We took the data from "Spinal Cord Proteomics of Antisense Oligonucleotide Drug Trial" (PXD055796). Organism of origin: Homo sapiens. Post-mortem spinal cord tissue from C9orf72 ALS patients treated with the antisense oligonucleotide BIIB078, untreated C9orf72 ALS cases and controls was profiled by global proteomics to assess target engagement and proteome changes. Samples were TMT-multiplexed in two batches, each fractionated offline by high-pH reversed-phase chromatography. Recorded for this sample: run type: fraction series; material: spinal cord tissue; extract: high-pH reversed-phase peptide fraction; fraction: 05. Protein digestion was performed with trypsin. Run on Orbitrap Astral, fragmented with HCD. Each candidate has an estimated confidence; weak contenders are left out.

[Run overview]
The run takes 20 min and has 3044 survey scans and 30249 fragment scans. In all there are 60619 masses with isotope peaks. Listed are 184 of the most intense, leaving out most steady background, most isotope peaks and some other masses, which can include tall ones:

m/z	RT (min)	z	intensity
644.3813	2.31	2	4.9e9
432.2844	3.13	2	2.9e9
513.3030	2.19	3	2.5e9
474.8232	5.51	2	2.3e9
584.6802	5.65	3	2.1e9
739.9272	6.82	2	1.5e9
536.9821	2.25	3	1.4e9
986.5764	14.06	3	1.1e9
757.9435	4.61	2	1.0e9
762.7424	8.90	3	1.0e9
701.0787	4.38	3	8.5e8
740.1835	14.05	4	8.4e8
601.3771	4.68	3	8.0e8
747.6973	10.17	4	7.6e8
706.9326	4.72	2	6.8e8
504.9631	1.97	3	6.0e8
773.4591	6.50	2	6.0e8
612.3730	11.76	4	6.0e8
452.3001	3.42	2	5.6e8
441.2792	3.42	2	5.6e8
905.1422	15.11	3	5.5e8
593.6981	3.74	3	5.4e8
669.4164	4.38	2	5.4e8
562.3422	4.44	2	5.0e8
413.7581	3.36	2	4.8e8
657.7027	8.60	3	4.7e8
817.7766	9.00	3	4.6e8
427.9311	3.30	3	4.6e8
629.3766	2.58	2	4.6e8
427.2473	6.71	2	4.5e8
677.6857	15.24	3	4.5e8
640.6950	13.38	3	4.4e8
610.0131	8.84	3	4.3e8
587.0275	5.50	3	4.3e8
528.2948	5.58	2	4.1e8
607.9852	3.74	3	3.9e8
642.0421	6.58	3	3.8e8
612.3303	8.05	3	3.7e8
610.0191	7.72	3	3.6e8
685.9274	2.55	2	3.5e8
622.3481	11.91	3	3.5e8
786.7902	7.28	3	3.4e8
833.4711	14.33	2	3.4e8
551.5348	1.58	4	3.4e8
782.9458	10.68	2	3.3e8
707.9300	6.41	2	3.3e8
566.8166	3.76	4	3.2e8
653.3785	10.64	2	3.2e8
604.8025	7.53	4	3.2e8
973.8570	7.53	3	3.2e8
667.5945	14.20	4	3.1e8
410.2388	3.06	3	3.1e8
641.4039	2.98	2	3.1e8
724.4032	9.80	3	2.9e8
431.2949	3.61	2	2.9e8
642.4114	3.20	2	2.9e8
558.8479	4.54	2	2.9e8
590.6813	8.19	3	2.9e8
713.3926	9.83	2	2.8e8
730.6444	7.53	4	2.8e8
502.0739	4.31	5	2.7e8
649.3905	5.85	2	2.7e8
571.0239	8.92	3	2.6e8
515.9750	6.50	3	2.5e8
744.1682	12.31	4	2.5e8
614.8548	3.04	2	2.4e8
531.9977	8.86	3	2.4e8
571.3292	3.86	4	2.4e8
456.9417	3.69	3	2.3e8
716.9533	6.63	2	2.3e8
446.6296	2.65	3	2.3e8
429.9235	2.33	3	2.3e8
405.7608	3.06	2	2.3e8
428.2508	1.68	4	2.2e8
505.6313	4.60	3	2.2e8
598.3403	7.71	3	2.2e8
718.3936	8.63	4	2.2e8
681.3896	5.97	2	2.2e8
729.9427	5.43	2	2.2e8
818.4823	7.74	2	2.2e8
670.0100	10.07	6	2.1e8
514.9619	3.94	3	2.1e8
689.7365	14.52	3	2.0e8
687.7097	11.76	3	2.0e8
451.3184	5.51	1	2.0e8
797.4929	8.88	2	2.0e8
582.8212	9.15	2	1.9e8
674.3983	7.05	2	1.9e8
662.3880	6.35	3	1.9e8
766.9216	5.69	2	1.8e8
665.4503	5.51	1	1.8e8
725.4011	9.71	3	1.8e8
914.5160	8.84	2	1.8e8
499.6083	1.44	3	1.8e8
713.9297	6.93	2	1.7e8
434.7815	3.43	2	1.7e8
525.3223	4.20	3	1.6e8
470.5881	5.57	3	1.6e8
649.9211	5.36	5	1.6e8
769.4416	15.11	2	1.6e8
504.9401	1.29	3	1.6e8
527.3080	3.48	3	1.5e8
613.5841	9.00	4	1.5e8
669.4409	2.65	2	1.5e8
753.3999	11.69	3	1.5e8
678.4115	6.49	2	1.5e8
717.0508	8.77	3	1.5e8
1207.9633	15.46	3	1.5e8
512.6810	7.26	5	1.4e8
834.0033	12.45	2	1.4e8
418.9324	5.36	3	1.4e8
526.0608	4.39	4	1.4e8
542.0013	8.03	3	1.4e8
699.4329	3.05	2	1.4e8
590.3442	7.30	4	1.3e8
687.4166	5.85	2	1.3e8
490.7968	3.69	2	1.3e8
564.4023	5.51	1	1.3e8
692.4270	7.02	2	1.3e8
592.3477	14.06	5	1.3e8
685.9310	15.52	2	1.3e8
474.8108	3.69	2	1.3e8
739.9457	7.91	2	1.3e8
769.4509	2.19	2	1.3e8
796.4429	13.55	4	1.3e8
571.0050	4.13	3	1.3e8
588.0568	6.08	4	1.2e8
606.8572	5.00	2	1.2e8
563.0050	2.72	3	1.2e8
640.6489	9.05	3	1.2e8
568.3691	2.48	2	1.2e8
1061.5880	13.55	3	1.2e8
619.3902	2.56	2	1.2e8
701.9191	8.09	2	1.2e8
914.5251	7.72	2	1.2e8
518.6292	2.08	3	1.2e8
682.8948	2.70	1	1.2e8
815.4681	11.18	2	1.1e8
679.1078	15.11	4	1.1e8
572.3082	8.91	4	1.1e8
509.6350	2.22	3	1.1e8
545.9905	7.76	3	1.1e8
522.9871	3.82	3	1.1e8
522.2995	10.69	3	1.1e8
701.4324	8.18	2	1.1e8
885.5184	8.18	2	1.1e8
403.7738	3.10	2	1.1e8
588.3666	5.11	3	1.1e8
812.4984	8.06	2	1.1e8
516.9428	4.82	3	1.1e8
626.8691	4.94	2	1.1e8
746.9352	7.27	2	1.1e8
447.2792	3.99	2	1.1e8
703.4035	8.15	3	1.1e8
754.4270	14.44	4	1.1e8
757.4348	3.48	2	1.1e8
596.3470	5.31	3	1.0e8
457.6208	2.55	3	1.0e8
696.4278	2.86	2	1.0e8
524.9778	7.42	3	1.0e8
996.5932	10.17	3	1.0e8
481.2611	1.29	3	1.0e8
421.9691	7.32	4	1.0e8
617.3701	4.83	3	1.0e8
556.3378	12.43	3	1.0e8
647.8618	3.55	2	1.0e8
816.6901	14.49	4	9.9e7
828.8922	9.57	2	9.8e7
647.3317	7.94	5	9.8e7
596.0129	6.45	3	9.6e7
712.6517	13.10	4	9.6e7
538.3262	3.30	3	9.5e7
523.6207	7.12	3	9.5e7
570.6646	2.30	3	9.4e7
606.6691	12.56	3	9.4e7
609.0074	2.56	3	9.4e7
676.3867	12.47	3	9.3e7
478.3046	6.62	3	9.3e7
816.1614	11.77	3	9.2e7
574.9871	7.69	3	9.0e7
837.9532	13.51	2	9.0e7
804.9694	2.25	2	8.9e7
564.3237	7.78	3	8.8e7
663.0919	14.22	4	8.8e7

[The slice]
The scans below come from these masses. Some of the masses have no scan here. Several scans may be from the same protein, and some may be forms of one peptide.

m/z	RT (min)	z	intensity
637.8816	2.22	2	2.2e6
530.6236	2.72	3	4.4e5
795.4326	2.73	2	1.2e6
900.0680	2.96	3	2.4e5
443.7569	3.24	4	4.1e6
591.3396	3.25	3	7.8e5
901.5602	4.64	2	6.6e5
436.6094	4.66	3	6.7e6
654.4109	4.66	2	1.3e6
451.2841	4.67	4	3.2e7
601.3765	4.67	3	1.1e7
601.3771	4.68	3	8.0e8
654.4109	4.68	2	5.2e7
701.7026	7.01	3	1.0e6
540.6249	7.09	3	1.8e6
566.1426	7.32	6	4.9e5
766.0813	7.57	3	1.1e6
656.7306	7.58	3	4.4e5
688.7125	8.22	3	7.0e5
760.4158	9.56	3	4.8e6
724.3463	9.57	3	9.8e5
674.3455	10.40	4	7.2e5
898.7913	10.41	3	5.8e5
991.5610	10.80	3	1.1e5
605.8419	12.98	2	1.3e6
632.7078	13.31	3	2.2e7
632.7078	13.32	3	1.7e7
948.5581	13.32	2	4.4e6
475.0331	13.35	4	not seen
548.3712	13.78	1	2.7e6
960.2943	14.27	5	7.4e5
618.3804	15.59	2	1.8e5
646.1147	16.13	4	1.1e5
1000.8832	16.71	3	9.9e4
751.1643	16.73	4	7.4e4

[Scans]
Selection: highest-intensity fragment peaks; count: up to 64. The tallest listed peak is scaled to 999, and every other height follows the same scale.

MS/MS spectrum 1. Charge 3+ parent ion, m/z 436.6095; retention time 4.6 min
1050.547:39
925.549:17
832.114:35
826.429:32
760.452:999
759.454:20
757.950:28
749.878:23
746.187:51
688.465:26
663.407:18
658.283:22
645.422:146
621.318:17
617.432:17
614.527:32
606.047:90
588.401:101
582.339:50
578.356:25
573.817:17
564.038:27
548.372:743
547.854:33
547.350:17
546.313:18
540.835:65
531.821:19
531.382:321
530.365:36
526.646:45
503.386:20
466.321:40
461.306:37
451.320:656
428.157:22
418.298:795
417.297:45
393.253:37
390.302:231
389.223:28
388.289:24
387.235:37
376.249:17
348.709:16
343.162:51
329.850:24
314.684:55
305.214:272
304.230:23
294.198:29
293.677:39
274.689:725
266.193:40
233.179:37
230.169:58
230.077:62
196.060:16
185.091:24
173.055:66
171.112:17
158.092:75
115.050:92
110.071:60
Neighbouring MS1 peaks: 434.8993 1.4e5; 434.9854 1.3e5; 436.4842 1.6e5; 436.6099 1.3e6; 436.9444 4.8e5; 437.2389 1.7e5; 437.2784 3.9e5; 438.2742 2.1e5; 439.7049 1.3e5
Annotation: 115.050 is internal-GG; 171.112 is internal-IG; 173.055 is internal-GD; 230.077 is internal-GGD; 274.689 is y2++; 305.214 is cleaved tag; 343.162 is internal-IGGD; 389.223 is y5++; 390.302 is a1+; 418.298 is b1+; 451.320 is y1+; 503.386 is a2+; 530.365 is y2-H2O+; 531.382 is b2+; 548.372 is y2+; 588.401 is b3+; 617.432 is a4+; 645.422 is b4+; 760.452 is b5+
Call: [+304.2071]-IIGGDPK[+304.2071] [98%]
Protein: WD repeat-containing protein 1 (WDR1, O75083)

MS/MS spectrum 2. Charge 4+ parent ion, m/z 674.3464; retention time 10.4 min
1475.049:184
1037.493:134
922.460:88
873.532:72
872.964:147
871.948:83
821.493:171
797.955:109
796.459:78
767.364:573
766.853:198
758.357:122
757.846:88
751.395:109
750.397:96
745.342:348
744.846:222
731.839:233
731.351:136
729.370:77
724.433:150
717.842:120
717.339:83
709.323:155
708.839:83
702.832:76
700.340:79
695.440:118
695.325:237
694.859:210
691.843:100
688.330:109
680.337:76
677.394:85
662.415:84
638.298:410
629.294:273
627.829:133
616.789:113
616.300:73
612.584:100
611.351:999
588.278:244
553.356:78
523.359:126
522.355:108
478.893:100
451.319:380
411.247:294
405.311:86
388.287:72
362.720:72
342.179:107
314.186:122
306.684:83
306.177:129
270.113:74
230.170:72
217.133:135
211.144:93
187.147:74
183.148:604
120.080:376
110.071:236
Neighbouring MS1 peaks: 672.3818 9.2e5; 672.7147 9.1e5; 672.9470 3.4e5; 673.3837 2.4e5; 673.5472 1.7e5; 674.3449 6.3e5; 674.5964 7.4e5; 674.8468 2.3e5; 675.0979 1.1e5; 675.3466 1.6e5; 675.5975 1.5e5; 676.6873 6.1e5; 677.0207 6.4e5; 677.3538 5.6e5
Annotation: 110.071 is Imm-H; 120.080 is Imm-F; 183.148 is internal-PI-CO; 211.144 is internal-PI; 306.177 is y2++; 342.179 is internal-PPF; 362.720 is y3++; 411.247 is y4++; 451.319 is y1+; 611.351 is y2+; 629.294 is b8-H2O++; 638.298 is b8++; 680.337 is b3+; 724.433 is y3+; 731.351 is b9++; 757.846 is b10-H2O++; 758.357 is b10-NH3++; 766.853 is b10++; 821.493 is y4+; 922.460 is b5+; 1037.493 is b6+
Call: [+304.2071]-SQC[+57.0215]LEDHTWAPPFPIC[+57.0215]K[+304.2071] [99%]
Protein: C4b-binding protein beta chain (C4BPB, P20851)

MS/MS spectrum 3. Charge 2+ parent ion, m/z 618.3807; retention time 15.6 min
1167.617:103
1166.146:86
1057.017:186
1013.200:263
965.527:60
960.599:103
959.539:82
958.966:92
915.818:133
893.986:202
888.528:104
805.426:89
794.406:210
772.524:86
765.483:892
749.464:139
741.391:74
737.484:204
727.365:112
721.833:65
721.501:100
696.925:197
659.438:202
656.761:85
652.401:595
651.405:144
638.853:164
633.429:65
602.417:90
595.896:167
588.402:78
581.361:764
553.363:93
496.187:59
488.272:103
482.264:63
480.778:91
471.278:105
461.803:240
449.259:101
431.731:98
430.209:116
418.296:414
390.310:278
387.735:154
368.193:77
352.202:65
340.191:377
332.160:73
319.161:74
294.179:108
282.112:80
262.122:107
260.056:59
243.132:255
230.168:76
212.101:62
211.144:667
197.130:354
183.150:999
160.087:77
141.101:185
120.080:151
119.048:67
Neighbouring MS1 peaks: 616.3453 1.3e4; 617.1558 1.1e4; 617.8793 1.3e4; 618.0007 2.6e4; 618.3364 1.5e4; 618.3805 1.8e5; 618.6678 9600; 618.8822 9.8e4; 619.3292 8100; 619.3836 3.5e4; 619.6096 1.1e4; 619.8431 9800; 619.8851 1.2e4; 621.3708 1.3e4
Annotation: 243.132 is y2-H2O+; 390.310 is a1+; 418.296 is b1+; 471.278 is y4+; 553.363 is a2+; 581.361 is b2+; 652.401 is b3+; 737.484 is a4+; 765.483 is b4+
Call: [+304.2071]-IYAIPIEI [90%]
Protein: Hexokinase-1 (HK1, P19367)

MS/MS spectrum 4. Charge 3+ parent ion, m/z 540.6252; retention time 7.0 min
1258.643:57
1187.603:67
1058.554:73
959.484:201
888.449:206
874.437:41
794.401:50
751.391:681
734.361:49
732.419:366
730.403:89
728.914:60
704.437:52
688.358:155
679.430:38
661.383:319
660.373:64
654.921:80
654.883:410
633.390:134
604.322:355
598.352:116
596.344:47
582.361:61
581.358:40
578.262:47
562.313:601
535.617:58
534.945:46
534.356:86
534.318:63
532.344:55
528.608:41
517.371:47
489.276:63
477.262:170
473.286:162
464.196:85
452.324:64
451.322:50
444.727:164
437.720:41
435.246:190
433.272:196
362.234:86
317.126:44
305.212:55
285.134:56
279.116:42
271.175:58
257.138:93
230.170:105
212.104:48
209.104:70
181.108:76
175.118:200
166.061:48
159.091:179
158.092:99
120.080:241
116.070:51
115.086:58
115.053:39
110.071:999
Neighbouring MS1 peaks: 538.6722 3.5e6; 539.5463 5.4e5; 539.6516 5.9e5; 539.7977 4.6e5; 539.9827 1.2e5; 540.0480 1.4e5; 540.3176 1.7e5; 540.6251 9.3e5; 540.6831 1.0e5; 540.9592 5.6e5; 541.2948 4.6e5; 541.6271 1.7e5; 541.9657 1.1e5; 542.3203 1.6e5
Annotation: 110.071 is Imm-H; 120.080 is Imm-F; 158.092 is y1-NH3+; 175.118 is y1+; 181.108 is internal-AH-CO; 209.104 is internal-AH; 257.138 is internal-HF-CO; 271.175 is y2-NH3+; 279.116 is internal-FM; 285.134 is internal-HF; 305.212 is cleaved tag; 317.126 is internal-MNA; 362.234 is b1+; 433.272 is b2+; 435.246 is b6++; 444.727 is y7++; 464.196 is internal-FMNA; 473.286 is y4+; 534.318 is a3+; 534.945 is prec-NH3+++; 562.313 is b3+; 604.322 is y5+; 633.390 is a4+; 661.383 is b4+; 732.419 is b5+; 734.361 is y6-NH3+; 751.391 is y6+; 888.449 is y7+; 959.484 is y8+; 1058.554 is y9+; 1187.603 is y10+; 1258.643 is y11+
Call: [+304.2071]-GAEVAHFMNALR [99%]
Protein: 5'-nucleotidase (NT5E, P21589)

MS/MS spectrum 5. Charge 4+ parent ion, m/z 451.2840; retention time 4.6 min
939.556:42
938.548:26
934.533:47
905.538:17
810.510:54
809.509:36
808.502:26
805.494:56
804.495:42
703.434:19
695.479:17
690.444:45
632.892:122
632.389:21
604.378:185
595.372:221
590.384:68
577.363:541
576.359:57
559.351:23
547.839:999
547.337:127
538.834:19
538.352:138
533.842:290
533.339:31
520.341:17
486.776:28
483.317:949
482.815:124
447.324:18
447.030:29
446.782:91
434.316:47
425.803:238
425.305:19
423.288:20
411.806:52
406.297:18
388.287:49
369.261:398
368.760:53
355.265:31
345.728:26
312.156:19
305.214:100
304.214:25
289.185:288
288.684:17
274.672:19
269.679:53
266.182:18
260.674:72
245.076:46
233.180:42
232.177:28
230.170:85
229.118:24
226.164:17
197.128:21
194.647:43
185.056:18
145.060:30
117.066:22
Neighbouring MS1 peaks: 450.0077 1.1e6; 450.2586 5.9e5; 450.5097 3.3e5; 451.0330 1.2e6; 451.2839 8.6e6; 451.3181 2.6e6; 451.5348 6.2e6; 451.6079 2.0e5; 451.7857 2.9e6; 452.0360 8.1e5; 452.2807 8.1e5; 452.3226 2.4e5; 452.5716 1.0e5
Annotation: 117.066 is internal-GS-CO; 145.060 is internal-GS; 226.164 is y1++; 229.118 is internal-LD; 245.076 is internal-DE; 260.674 is y2-H2O++; 269.679 is y2++; 289.185 is y3-H2O++; 305.214 is cleaved tag; 345.728 is y4-H2O++; 369.261 is b1++; 425.803 is b2++; 446.782 is prec-H2O++++; 447.030 is prec-NH3++++; 483.317 is b3++; 520.341 is y2-H2O+; 538.352 is y2+; 538.834 is b4-H2O++; 547.839 is b4++; 577.363 is y3-H2O+; 595.372 is y3+; 604.378 is b5++; 632.892 is b6++; 690.444 is y4-H2O+
Call: [+304.2071]-K[+304.2071]LDELGSK[+304.2071] [98%]
Protein: Claudin-11 (CLDN11, O75508)

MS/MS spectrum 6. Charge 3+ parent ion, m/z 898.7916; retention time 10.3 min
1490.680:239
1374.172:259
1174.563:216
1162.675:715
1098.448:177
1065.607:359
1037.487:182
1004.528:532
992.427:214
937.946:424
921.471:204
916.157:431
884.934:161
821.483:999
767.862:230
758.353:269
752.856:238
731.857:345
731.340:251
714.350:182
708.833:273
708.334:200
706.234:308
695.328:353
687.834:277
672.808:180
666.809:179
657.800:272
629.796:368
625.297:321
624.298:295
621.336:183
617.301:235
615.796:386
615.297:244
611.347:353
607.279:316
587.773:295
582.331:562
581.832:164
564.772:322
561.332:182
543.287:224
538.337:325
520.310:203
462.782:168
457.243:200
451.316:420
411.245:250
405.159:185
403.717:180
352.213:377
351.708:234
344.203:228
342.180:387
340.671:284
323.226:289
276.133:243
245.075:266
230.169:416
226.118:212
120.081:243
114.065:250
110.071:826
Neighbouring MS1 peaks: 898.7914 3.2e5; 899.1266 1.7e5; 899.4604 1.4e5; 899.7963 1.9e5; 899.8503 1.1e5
The same neutral mass as scan 2, in a different charge state and at about the same time. Recurring here: that scan's b6+, b9++, y1+, y2+, y4+ and y4++.
Annotation: 110.071 is Imm-H; 120.081 is Imm-F; 342.180 is internal-PPF; 411.245 is y4++; 451.316 is y1+; 520.310 is b2+; 581.832 is y7++; 587.773 is b7++; 611.347 is y2+; 615.297 is internal-PFPIC[+57.0215]; 629.796 is b8-NH3++; 731.340 is b9++; 758.353 is b10-NH3++; 821.483 is y4+; 1037.487 is b6+; 1065.607 is y6+; 1162.675 is y7+; 1174.563 is b7+
Call: [+304.2071]-SQC[+57.0215]LEDHTWAPPFPIC[+57.0215]K[+304.2071] [99%]
Protein: C4b-binding protein beta chain (C4BPB, P20851)

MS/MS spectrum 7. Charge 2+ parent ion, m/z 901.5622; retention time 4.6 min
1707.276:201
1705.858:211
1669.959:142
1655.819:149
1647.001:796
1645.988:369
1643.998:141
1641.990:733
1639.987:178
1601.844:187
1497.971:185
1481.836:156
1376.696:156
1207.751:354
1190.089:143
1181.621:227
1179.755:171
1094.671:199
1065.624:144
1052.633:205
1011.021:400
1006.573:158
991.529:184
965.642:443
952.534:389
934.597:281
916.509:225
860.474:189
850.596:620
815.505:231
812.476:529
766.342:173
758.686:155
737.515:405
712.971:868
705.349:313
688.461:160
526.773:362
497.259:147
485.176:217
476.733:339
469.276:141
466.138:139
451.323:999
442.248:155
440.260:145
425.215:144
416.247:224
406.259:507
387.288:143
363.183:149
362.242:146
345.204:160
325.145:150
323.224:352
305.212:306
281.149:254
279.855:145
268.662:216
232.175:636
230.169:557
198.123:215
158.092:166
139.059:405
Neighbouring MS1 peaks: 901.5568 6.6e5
Annotation: 451.323 is y1+; 737.515 is b1+; 850.596 is b2+; 952.534 is y6+; 965.642 is b3+; 1065.624 is y7+; 1094.671 is b4+; 1179.755 is a5+; 1207.751 is b5+
Call: [+304.2071]-K[+304.2071]LDELGSK[+304.2071] [99%]
Protein: Claudin-11 (CLDN11, O75508)

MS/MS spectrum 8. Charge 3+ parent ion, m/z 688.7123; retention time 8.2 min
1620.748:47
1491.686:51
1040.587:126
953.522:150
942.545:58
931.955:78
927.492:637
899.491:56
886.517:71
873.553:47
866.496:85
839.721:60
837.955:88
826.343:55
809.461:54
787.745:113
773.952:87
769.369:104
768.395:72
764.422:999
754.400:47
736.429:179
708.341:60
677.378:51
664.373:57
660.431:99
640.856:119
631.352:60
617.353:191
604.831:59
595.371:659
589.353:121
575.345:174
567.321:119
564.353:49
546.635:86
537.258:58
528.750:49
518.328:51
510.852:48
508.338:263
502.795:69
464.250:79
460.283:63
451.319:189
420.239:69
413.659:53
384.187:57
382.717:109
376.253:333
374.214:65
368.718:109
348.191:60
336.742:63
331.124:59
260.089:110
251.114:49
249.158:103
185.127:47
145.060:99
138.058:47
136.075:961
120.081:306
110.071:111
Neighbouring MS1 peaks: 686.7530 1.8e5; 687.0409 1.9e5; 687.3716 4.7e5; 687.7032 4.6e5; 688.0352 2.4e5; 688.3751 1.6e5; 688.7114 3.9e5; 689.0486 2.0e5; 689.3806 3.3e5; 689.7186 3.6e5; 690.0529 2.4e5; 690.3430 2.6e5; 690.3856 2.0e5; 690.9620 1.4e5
Annotation: 120.081 is Imm-F; 136.075 is Imm-Y; 145.060 is internal-SG; 185.127 is internal-IA; 260.089 is internal-SGD; 331.124 is internal-ASGD; 348.191 is internal-YIA; 376.253 is b1+; 451.319 is y1+; 508.338 is y2+; 595.371 is y3+; 617.353 is b4+; 736.429 is a5+; 764.422 is b5+; 809.461 is y5+; 866.496 is y6+; 899.491 is a6+; 927.492 is b6+; 953.522 is y7+; 1040.587 is b7+
Call: [+304.2071]-APSGFYIASGDVSGK[+304.2071] [99%]
Protein: WD repeat-containing protein 1 (WDR1, O75083)

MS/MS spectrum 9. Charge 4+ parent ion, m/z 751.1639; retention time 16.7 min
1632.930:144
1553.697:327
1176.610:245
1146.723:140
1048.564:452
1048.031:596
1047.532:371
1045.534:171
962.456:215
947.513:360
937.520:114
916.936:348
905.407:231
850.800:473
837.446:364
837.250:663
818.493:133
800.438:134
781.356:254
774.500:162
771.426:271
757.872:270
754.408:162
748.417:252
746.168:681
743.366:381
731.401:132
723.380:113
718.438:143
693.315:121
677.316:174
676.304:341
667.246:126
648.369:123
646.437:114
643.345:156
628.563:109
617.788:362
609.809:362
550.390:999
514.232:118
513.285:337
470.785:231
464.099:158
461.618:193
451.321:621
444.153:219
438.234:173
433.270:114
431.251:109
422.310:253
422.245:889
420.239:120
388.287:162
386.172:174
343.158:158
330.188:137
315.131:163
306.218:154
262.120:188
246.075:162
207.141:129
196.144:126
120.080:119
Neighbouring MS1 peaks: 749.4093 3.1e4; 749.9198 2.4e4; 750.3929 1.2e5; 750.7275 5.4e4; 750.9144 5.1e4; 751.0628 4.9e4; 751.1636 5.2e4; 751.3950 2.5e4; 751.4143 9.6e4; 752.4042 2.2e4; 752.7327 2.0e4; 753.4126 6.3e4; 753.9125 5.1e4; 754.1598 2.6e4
Annotation: 120.080 is Imm-F; 420.239 is b1+; 451.321 is y1+; 550.390 is y2+; 748.417 is b4+; 774.500 is y4-NH3+; 1176.610 is b8+
Call: [+304.2071]-DLNTLAEDLLSSGTFNVDQIVK[+304.2071] picked at isotope +1 [60%]
Protein: Spectrin alpha chain, erythrocytic 1 (SPTA1, P02549), if the peptide is right

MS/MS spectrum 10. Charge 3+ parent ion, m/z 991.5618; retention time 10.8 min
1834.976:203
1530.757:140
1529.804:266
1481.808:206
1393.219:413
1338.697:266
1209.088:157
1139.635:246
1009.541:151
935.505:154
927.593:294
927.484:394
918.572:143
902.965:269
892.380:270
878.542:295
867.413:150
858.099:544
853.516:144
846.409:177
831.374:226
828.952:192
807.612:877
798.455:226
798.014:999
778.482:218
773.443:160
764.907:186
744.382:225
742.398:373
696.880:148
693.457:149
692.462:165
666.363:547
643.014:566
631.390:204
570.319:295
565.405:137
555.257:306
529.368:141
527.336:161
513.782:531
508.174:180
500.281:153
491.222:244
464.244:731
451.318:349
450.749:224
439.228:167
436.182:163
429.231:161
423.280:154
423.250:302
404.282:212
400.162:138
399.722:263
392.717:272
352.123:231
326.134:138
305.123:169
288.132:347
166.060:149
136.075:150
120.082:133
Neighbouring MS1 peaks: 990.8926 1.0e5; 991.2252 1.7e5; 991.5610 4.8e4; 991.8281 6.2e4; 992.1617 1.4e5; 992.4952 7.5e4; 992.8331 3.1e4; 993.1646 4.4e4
Annotation: 399.722 is b5++; 451.318 is y1+; 464.244 is b6++; 513.782 is b7++; 570.319 is b8++; 692.462 is y3+; 878.542 is y4+; 927.484 is b6+; 1009.541 is b16-H2O++; 1139.635 is b8+
Call: [+304.2071]-IHAGDEVIQVNQQTVVGWQLK[+304.2071] picked at isotope +2 [75%]
Protein: CNK3/IPCEF1 fusion protein (CNK3/IPCEF1, G9CGD6) (or a close relative), if the peptide is right

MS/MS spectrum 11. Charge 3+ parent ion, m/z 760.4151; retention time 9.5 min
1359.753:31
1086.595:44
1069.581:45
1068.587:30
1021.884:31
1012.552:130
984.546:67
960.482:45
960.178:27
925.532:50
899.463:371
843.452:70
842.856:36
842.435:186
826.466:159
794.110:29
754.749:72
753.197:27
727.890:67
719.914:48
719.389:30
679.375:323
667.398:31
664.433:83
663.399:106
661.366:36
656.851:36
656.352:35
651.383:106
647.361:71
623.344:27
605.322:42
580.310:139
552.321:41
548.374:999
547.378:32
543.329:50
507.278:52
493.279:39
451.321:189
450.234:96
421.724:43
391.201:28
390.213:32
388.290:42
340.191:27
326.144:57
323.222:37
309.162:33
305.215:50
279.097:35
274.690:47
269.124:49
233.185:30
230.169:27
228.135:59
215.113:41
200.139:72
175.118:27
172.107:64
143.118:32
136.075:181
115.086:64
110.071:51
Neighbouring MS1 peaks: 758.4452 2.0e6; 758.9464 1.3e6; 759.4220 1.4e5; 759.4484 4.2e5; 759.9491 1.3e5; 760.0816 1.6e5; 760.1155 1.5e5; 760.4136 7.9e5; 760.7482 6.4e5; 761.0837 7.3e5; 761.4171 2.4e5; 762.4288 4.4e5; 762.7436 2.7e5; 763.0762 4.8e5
Annotation: 136.075 is Imm-Y; 228.135 is internal-GLG; 274.690 is y2++; 279.097 is internal-YD; 305.215 is cleaved tag; 391.201 is internal-YGLG; 451.321 is y1+; 493.279 is b2+; 548.374 is y2+; 580.310 is b3+; 651.383 is a4+; 661.366 is b4-H2O+; 663.399 is y3+; 679.375 is b4+; 754.749 is prec-NH3+++; 826.466 is y4+; 842.435 is b5+; 899.463 is b6+; 925.532 is y5+; 1012.552 is b7+
Call: [+304.2071]-GMSVYGLGRQ[+0.9840]VYDPK[+304.2071] [90%]
Protein: Calponin-3 (CNN3, Q15417)

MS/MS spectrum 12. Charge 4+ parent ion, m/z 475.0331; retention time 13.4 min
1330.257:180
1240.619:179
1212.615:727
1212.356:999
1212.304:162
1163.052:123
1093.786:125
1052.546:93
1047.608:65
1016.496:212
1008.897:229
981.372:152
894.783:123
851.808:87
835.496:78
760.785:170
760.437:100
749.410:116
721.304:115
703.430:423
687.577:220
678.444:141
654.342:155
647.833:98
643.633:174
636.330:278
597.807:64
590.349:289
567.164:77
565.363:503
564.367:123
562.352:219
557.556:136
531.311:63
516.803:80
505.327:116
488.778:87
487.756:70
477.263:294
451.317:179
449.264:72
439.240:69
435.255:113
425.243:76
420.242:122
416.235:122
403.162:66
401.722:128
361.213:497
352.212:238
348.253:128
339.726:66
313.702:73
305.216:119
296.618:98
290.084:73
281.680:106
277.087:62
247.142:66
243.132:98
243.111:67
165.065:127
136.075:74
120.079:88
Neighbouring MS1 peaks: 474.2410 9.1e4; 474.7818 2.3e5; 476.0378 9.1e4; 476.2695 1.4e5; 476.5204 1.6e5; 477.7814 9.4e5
Annotation: 305.216 is cleaved tag; 339.726 is y3++; 403.162 is internal-LC[+57.0215]E; 420.242 is b1+; 449.264 is a2+; 451.317 is y1+; 477.263 is b2+; 562.352 is a3+; 565.363 is y2+; 590.349 is b3+; 678.444 is y3+; 703.430 is b4+
Call: [+304.2071]-DGIILC[+57.0215]ELINK[+304.2071] picked at isotope +1 [99%]
Protein: Calponin-3 (CNN3, Q15417)

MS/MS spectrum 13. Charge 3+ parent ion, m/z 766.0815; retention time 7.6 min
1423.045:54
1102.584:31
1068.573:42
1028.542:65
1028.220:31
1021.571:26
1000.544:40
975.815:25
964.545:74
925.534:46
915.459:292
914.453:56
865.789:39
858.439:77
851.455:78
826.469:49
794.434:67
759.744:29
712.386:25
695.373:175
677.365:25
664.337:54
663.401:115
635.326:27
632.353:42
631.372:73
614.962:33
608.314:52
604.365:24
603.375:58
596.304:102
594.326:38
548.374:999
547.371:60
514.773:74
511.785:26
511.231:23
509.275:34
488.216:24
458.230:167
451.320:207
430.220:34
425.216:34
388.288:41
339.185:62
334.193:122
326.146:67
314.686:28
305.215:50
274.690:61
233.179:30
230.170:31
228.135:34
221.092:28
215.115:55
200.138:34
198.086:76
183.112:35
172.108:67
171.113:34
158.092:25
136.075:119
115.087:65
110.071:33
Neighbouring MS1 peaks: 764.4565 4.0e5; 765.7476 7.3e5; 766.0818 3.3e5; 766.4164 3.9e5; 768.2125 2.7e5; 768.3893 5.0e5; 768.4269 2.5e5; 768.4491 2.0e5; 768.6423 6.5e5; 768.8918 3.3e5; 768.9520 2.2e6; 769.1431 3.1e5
Annotation: 136.075 is Imm-Y; 171.113 is internal-GL; 221.092 is internal-YG; 228.135 is internal-GLG; 274.690 is y2++; 305.215 is cleaved tag; 451.320 is y1+; 509.275 is b2+; 548.374 is y2+; 596.304 is b3+; 631.372 is b4-CH4SO+; 663.401 is y3+; 677.365 is b4-H2O+; 695.373 is b4+; 759.744 is prec-H2O+++; 794.434 is b5-CH4SO+; 826.469 is y4+; 851.455 is b6-CH4SO+; 858.439 is b5+; 914.453 is b14-NH3++; 915.459 is b6+; 925.534 is y5+; 964.545 is b7-CH4SO+; 1000.544 is a7+; 1021.571 is b8-CH4SO+; 1028.542 is b7+
Call: [+304.2071]-GM[+15.9949]SVYGLGRQ[+0.9840]VYDPK[+304.2071] picked at isotope +1 [85%]
Protein: Calponin-3 (CNN3, Q15417)

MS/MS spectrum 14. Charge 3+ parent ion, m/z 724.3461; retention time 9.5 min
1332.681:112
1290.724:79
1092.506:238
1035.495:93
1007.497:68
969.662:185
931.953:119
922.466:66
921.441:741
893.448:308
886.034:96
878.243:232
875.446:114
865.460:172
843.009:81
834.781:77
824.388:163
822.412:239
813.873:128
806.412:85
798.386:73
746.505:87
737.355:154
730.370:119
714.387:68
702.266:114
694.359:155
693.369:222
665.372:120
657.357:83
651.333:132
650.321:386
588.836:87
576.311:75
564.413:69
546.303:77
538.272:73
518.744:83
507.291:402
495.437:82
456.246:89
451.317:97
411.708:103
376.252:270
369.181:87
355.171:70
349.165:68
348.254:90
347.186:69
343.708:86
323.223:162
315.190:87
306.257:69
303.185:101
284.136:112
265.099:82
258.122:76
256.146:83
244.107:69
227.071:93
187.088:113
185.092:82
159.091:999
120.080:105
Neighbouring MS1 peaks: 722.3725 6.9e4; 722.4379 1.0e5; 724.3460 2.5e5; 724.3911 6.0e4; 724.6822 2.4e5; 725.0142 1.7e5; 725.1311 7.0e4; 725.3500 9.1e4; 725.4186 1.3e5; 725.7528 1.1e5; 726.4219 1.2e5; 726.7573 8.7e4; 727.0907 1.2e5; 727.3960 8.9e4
Annotation: 159.091 is Imm-W; 185.092 is internal-PS; 244.107 is internal-WG; 258.122 is internal-AW; 348.254 is a1+; 369.181 is y7++; 376.252 is b1+; 507.291 is b2+; 650.321 is y6+; 665.372 is a3+; 693.369 is b3+; 737.355 is y7+; 822.412 is b4+; 824.388 is y8+; 865.460 is a5+; 875.446 is b5-H2O+; 893.448 is b5+; 921.441 is y9+; 1092.506 is y11+
Call: [+304.2071]-AMWEAWGNPSSPYSAGR [99%]
Protein: Selenocysteine lyase (SCLY, Q96I15)

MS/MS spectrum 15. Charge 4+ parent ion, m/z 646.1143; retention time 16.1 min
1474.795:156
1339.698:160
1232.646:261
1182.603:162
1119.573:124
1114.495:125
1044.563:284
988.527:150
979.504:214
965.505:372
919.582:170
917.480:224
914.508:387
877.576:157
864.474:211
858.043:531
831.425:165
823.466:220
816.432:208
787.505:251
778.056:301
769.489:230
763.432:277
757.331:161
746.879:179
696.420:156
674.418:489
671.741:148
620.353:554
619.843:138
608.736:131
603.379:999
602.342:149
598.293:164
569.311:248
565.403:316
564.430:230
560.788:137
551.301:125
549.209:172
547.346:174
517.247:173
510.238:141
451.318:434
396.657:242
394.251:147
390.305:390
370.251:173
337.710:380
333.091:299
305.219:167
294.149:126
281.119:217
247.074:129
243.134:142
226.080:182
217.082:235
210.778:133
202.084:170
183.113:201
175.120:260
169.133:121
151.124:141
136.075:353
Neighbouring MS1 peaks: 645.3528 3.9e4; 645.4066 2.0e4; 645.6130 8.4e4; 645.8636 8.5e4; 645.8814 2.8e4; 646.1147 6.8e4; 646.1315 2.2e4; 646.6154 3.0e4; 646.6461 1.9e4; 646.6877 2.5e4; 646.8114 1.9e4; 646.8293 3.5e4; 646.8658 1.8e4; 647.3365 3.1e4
Annotation: 451.318 is y1+; 603.379 is b3+; 674.418 is b4+; 769.489 is b5-H2O+; 787.505 is b5+; 1044.563 is b7-H2O+; 1119.573 is b8+; 1232.646 is b9+
Call: [+304.2071]-ALNALC[+57.0215]DGLIDELNQALK[+304.2071] picked at isotope +2 [85%]
Protein: Enoyl-CoA hydratase, mitochondrial (ECHS1, P30084)

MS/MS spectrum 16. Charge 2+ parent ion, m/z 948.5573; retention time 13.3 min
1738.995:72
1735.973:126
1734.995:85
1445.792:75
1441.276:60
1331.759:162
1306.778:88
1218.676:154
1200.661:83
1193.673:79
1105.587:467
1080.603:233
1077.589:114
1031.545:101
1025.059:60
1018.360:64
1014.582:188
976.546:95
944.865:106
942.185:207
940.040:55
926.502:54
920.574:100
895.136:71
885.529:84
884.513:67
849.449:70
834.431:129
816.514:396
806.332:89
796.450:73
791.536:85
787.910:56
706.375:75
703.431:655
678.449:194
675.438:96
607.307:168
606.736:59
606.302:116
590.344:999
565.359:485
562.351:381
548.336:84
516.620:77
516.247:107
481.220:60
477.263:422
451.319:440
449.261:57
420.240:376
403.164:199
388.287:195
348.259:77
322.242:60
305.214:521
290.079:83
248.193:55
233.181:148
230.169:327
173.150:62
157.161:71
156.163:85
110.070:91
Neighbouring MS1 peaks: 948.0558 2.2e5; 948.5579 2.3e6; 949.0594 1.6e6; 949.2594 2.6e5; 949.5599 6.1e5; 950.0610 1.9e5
Annotation: 290.079 is internal-C[+57.0215]E; 305.214 is cleaved tag; 403.164 is internal-LC[+57.0215]E; 420.240 is b1+; 449.261 is a2+; 451.319 is y1+; 477.263 is b2+; 516.247 is internal-ILC[+57.0215]E; 548.336 is y2-NH3+; 562.351 is a3+; 565.359 is y2+; 590.344 is b3+; 675.438 is a4+; 678.449 is y3+; 703.431 is b4+; 791.536 is y4+; 816.514 is b5+; 920.574 is y5+; 940.040 is prec-NH3++; 976.546 is b6+; 1077.589 is a7+; 1080.603 is y6+; 1105.587 is b7+; 1193.673 is y7+; 1200.661 is b8-H2O+; 1218.676 is b8+; 1306.778 is y8+; 1331.759 is b9+; 1445.792 is b10+
Call: [+304.2071]-DGIILC[+57.0215]ELINK[+304.2071] [99%]
Protein: Calponin-3 (CNN3, Q15417)

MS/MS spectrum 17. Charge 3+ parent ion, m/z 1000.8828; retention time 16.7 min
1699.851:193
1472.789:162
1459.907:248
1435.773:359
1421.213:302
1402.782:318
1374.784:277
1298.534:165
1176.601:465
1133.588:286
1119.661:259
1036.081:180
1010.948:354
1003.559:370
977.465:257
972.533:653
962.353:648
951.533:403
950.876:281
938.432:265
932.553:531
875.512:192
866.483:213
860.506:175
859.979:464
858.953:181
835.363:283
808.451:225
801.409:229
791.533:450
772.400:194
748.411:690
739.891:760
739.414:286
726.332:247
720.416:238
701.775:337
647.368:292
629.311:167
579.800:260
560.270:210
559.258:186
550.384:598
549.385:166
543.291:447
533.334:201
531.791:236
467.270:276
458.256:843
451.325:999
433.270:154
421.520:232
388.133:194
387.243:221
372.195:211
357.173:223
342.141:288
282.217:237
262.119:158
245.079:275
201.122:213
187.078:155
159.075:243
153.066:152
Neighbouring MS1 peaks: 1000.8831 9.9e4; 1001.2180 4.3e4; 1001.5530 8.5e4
Annotation: 451.325 is y1+; 533.334 is b2+; 550.384 is y2+; 647.368 is b3+; 748.411 is b4+; 791.533 is y4+; 932.553 is b6+; 1119.661 is y7+; 1176.601 is b8+; 1374.784 is a10+; 1402.782 is b10+; 1472.789 is b11-NH3+
Call: [+304.2071]-DLNTLAEDLLSSGTFNVDQIVK[+304.2071] [90%]
Protein: Spectrin alpha chain, erythrocytic 1 (SPTA1, P02549)

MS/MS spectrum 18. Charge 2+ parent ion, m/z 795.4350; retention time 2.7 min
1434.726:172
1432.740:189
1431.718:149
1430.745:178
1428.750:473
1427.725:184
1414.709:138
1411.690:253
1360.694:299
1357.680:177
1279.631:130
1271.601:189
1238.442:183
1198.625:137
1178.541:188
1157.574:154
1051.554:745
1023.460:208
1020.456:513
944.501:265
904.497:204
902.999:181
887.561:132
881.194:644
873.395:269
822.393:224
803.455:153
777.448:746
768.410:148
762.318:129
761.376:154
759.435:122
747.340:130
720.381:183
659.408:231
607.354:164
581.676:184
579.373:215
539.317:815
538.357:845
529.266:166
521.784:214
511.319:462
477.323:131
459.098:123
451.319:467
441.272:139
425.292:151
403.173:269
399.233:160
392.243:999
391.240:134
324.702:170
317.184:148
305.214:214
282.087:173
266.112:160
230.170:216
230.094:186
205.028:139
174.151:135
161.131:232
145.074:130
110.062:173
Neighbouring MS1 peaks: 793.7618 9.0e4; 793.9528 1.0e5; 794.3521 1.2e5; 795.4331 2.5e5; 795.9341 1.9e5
Annotation: 305.214 is cleaved tag; 392.243 is b1+; 451.319 is y1+; 511.319 is a2+; 538.357 is y2+; 539.317 is b2+; 777.448 is y4-NH3+; 1051.554 is y6+; 1198.625 is y7+
Call: [+304.2071]-SFPC[+57.0215]QQSK[+304.2071] [90%]
Protein: Hexokinase-1 (HK1, P19367)

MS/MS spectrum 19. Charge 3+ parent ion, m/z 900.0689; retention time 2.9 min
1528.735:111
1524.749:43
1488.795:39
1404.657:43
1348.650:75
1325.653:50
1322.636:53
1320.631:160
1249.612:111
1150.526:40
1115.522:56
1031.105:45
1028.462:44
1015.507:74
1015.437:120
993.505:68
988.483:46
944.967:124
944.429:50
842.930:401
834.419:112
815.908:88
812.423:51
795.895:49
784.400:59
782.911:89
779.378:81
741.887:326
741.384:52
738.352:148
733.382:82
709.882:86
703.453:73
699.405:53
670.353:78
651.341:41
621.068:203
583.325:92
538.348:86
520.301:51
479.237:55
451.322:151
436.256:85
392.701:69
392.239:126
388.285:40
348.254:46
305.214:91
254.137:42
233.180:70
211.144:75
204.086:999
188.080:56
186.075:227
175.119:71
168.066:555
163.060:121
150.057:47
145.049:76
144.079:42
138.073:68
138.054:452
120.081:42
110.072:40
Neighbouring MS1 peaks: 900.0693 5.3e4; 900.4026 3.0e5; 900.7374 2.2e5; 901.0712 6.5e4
Annotation: 120.081 is Imm-F; 138.054 is oxonium HexNAc fragment; 168.066 is oxonium HexNAc-2H2O; 186.075 is oxonium HexNAc-H2O; 204.086 is oxonium HexNAc; 305.214 is cleaved tag; 436.256 is b1+; 451.322 is y1+; 538.348 is y2+; 583.325 is b2+; 670.353 is b3+; 741.384 is Y0++; 784.400 is b4+; 812.423 is y4+; 842.930 is Y1++; 944.429 is b5+
Call: [+304.2071]-MFSN[+1216.4229]C[+57.0215]SK[+304.2071] [90%]
Protein: Disintegrin and metalloproteinase domain-containing protein 17 (ADAM17, P78536)

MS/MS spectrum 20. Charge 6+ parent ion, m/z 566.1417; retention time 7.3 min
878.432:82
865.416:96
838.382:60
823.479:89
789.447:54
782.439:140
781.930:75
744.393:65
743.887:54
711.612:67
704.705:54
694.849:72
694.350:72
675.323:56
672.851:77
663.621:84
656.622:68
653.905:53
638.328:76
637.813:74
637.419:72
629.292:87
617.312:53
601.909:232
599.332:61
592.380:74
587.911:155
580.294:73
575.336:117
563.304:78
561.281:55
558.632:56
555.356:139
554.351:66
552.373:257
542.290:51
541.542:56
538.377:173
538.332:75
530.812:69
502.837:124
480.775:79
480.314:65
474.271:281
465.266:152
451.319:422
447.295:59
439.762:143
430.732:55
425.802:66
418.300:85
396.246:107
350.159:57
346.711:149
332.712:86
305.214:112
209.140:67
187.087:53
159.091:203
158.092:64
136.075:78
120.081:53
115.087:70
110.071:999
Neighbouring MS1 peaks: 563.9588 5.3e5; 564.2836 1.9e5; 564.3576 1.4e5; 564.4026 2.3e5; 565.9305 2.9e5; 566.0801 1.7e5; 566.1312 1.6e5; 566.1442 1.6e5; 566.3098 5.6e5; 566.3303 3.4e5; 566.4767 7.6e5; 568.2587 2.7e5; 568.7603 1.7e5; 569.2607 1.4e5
Annotation: 110.071 is Imm-H; 159.091 is Imm-W; 305.214 is cleaved tag; 346.711 is b3++; 396.246 is b4++; 418.300 is b1+; 439.762 is b5++; 451.319 is y1+; 474.271 is b6-H2O++; 480.775 is y6++; 530.812 is b7-H2O++; 555.356 is b2+; 563.304 is prec-NH3^6; 575.336 is b8++; 637.419 is y3+; 781.930 is y12++; 782.439 is b11++; 823.479 is y5+
Call: [+304.2071]-LHHVSSLAWLDEHTLVTTSHDASVK[+304.2071] [99%]
Protein: WD repeat-containing protein 1 (WDR1, O75083)

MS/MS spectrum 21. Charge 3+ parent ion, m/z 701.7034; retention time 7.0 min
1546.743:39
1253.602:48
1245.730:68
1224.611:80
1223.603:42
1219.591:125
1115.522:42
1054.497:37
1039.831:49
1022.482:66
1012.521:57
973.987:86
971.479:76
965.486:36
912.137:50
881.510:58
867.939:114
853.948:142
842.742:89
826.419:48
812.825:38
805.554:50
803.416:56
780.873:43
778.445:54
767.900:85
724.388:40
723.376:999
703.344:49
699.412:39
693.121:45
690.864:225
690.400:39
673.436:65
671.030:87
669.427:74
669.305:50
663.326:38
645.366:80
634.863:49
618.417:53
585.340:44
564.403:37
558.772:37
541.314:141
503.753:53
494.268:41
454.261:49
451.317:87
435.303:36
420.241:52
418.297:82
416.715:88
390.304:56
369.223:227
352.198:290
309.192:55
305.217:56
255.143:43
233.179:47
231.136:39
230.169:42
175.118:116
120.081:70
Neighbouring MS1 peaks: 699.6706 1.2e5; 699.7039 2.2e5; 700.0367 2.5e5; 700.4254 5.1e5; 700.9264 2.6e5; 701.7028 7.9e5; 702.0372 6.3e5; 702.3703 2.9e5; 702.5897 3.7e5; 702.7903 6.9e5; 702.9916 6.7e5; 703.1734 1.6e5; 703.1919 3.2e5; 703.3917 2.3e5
Annotation: 120.081 is Imm-F; 175.118 is y1+; 255.143 is y2-NH3+; 352.198 is y3-NH3+; 369.223 is y3+; 390.304 is a1+; 418.297 is b1+; 541.314 is b6++; 618.417 is b3+; 663.326 is y12++; 690.864 is b9++; 723.376 is y7+; 767.900 is b11++; 778.445 is b4+; 803.416 is b12++; 867.939 is b13++; 1022.482 is y10+
Call: [+304.2071]-LSLC[+57.0215]FRPSDPGAEPPR [99%]
Protein: Fasciculation and elongation protein zeta-2 (FEZ2, Q9UHY8)

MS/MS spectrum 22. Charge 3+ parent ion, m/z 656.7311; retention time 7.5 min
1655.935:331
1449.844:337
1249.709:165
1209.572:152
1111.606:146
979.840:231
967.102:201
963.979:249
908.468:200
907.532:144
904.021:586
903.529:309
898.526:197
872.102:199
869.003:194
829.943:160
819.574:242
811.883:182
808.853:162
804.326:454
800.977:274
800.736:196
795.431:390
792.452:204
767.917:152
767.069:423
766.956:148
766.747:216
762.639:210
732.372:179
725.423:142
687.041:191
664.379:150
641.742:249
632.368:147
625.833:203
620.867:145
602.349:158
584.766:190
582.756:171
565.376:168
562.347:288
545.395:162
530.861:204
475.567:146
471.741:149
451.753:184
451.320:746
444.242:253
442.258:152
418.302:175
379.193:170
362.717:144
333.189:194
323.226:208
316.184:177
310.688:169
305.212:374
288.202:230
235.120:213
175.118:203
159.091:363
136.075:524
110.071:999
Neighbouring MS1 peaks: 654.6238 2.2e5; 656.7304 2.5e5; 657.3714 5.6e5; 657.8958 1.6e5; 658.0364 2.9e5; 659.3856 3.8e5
Annotation: 175.118 is y1+; 305.212 is cleaved tag; 530.861 is y6++; 632.368 is b3-H2O+; 725.423 is y9++; 819.574 is y4+; 908.468 is b5+; 1449.844 is y9+
Call: [+304.2071]-TIMEEQLVLK[+304.2071]R [90%]
Protein: Complex I assembly factor ACAD9, mitochondrial (ACAD9, Q9H845)

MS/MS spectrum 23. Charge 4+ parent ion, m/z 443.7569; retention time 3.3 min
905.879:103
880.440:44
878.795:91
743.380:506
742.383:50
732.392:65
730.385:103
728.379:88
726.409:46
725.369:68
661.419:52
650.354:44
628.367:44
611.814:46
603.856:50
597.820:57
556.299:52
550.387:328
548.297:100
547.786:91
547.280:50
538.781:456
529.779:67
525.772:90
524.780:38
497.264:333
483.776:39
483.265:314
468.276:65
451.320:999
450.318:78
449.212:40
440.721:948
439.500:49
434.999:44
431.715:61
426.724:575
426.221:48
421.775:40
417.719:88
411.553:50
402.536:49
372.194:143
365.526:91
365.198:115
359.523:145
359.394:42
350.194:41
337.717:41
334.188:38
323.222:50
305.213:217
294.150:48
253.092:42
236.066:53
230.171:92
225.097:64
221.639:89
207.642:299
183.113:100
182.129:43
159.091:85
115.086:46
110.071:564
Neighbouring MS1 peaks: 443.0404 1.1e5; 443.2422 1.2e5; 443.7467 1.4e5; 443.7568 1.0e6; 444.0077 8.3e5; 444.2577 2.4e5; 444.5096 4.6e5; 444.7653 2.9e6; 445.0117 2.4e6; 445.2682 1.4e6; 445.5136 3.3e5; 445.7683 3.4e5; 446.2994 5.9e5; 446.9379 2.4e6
Annotation: 110.071 is Imm-H; 159.091 is Imm-W; 221.639 is b1++; 225.097 is internal-DH-CO; 253.092 is internal-DH; 294.150 is b4+++; 305.213 is cleaved tag; 365.526 is b6+++; 372.194 is b3++; 431.715 is b4-H2O++; 439.500 is prec-NH3++++; 440.721 is b4++; 451.320 is y1+; 497.264 is b5++; 538.781 is b6-H2O++; 547.786 is b6++; 550.387 is y2+; 611.814 is b7++; 661.419 is y3-NH3+; 725.369 is b3-H2O+; 743.380 is b3+; 880.440 is b4+
Call: [+304.2071]-HWDHLTQVK[+304.2071] [99%]
Protein: Enoyl-CoA hydratase, mitochondrial (ECHS1, P30084)

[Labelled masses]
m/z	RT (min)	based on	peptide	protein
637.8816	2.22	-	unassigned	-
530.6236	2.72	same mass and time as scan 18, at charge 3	[+304.2071]-SFPC[+57.0215]QQSK[+304.2071]	HK1
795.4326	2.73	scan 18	[+304.2071]-SFPC[+57.0215]QQSK[+304.2071]	HK1
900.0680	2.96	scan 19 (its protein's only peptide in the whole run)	[+304.2071]-MFSN[+1216.4229]C[+57.0215]SK[+304.2071]	ADAM17 (rests on one peptide)
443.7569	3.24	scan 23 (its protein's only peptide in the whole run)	[+304.2071]-HWDHLTQVK[+304.2071]	ECHS1 (rests on one peptide)
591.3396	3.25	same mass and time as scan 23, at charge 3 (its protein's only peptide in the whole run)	[+304.2071]-HWDHLTQVK[+304.2071]	ECHS1 (rests on one peptide)
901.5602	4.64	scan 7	[+304.2071]-K[+304.2071]LDELGSK[+304.2071]	CLDN11
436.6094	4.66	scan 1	[+304.2071]-IIGGDPK[+304.2071]	WDR1
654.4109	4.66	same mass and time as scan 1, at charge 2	[+304.2071]-IIGGDPK[+304.2071]	WDR1
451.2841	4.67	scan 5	[+304.2071]-K[+304.2071]LDELGSK[+304.2071]	CLDN11
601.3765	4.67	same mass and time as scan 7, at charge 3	[+304.2071]-K[+304.2071]LDELGSK[+304.2071]	CLDN11
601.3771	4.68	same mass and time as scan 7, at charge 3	[+304.2071]-K[+304.2071]LDELGSK[+304.2071]	CLDN11
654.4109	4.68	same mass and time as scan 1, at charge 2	[+304.2071]-IIGGDPK[+304.2071]	WDR1
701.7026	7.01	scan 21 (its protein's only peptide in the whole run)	[+304.2071]-LSLC[+57.0215]FRPSDPGAEPPR	FEZ2 (rests on one peptide)
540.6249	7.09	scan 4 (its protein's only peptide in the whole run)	[+304.2071]-GAEVAHFMNALR	NT5E (rests on one peptide)
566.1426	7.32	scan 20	[+304.2071]-LHHVSSLAWLDEHTLVTTSHDASVK[+304.2071]	WDR1
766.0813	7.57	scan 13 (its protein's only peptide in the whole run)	[+304.2071]-GM[+15.9949]SVYGLGRQ[+0.9840]VYDPK[+304.2071] picked at isotope +1	CNN3 (rests on one peptide)
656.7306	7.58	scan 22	[+304.2071]-TIMEEQLVLK[+304.2071]R	ACAD9
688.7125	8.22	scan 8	[+304.2071]-APSGFYIASGDVSGK[+304.2071]	WDR1
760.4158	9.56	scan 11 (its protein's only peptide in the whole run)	[+304.2071]-GMSVYGLGRQ[+0.9840]VYDPK[+304.2071]	CNN3 (rests on one peptide)
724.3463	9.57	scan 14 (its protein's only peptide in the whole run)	[+304.2071]-AMWEAWGNPSSPYSAGR	SCLY (rests on one peptide)
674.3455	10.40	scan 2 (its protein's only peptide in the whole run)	[+304.2071]-SQC[+57.0215]LEDHTWAPPFPIC[+57.0215]K[+304.2071]	C4BPB (rests on one peptide)
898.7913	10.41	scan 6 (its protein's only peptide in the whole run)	[+304.2071]-SQC[+57.0215]LEDHTWAPPFPIC[+57.0215]K[+304.2071]	C4BPB (rests on one peptide)
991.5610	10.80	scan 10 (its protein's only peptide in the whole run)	[+304.2071]-IHAGDEVIQVNQQTVVGWQLK[+304.2071] picked at isotope +2 (uncertain)	CNK3/IPCEF1 (or a close relative), if the peptide is right (rests on one peptide)
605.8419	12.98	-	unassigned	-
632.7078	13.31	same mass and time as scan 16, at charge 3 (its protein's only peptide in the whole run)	[+304.2071]-DGIILC[+57.0215]ELINK[+304.2071]	CNN3 (rests on one peptide)
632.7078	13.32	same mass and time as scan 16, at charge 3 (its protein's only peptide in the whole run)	[+304.2071]-DGIILC[+57.0215]ELINK[+304.2071]	CNN3 (rests on one peptide)
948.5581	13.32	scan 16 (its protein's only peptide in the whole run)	[+304.2071]-DGIILC[+57.0215]ELINK[+304.2071]	CNN3 (rests on one peptide)
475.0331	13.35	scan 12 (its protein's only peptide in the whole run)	[+304.2071]-DGIILC[+57.0215]ELINK[+304.2071] picked at isotope +1	CNN3 (rests on one peptide)
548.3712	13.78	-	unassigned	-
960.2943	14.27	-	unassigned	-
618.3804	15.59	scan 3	[+304.2071]-IYAIPIEI	HK1
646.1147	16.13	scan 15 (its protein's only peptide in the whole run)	[+304.2071]-ALNALC[+57.0215]DGLIDELNQALK[+304.2071] picked at isotope +2	ECHS1 (rests on one peptide)
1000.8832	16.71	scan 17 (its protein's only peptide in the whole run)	[+304.2071]-DLNTLAEDLLSSGTFNVDQIVK[+304.2071]	SPTA1 (rests on one peptide)
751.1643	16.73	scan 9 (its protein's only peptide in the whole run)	[+304.2071]-DLNTLAEDLLSSGTFNVDQIVK[+304.2071] picked at isotope +1 (uncertain)	SPTA1, if the peptide is right (rests on one peptide)

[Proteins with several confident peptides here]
- Scans 1, 8 and 20: 3 peptides of WD repeat-containing protein 1 (WDR1, O75083). These scans cover residues 22-28, 67-81 and 576-600 of its 606 residues.
- Scans 3 and 18: 2 peptides of Hexokinase-1 (HK1, P19367). These scans cover residues 155-162 and 559-566 of its 917 residues.
- Scans 11, 12, 13 and 16: 2 peptides of Calponin-3 (CNN3, Q15417). These scans cover residues 54-64 and 257-271 of its 329 residues.
- Scans 15 and 23: 2 peptides of Enoyl-CoA hydratase, mitochondrial (ECHS1, P30084). These scans cover residues 57-74 and 119-127 of its 290 residues.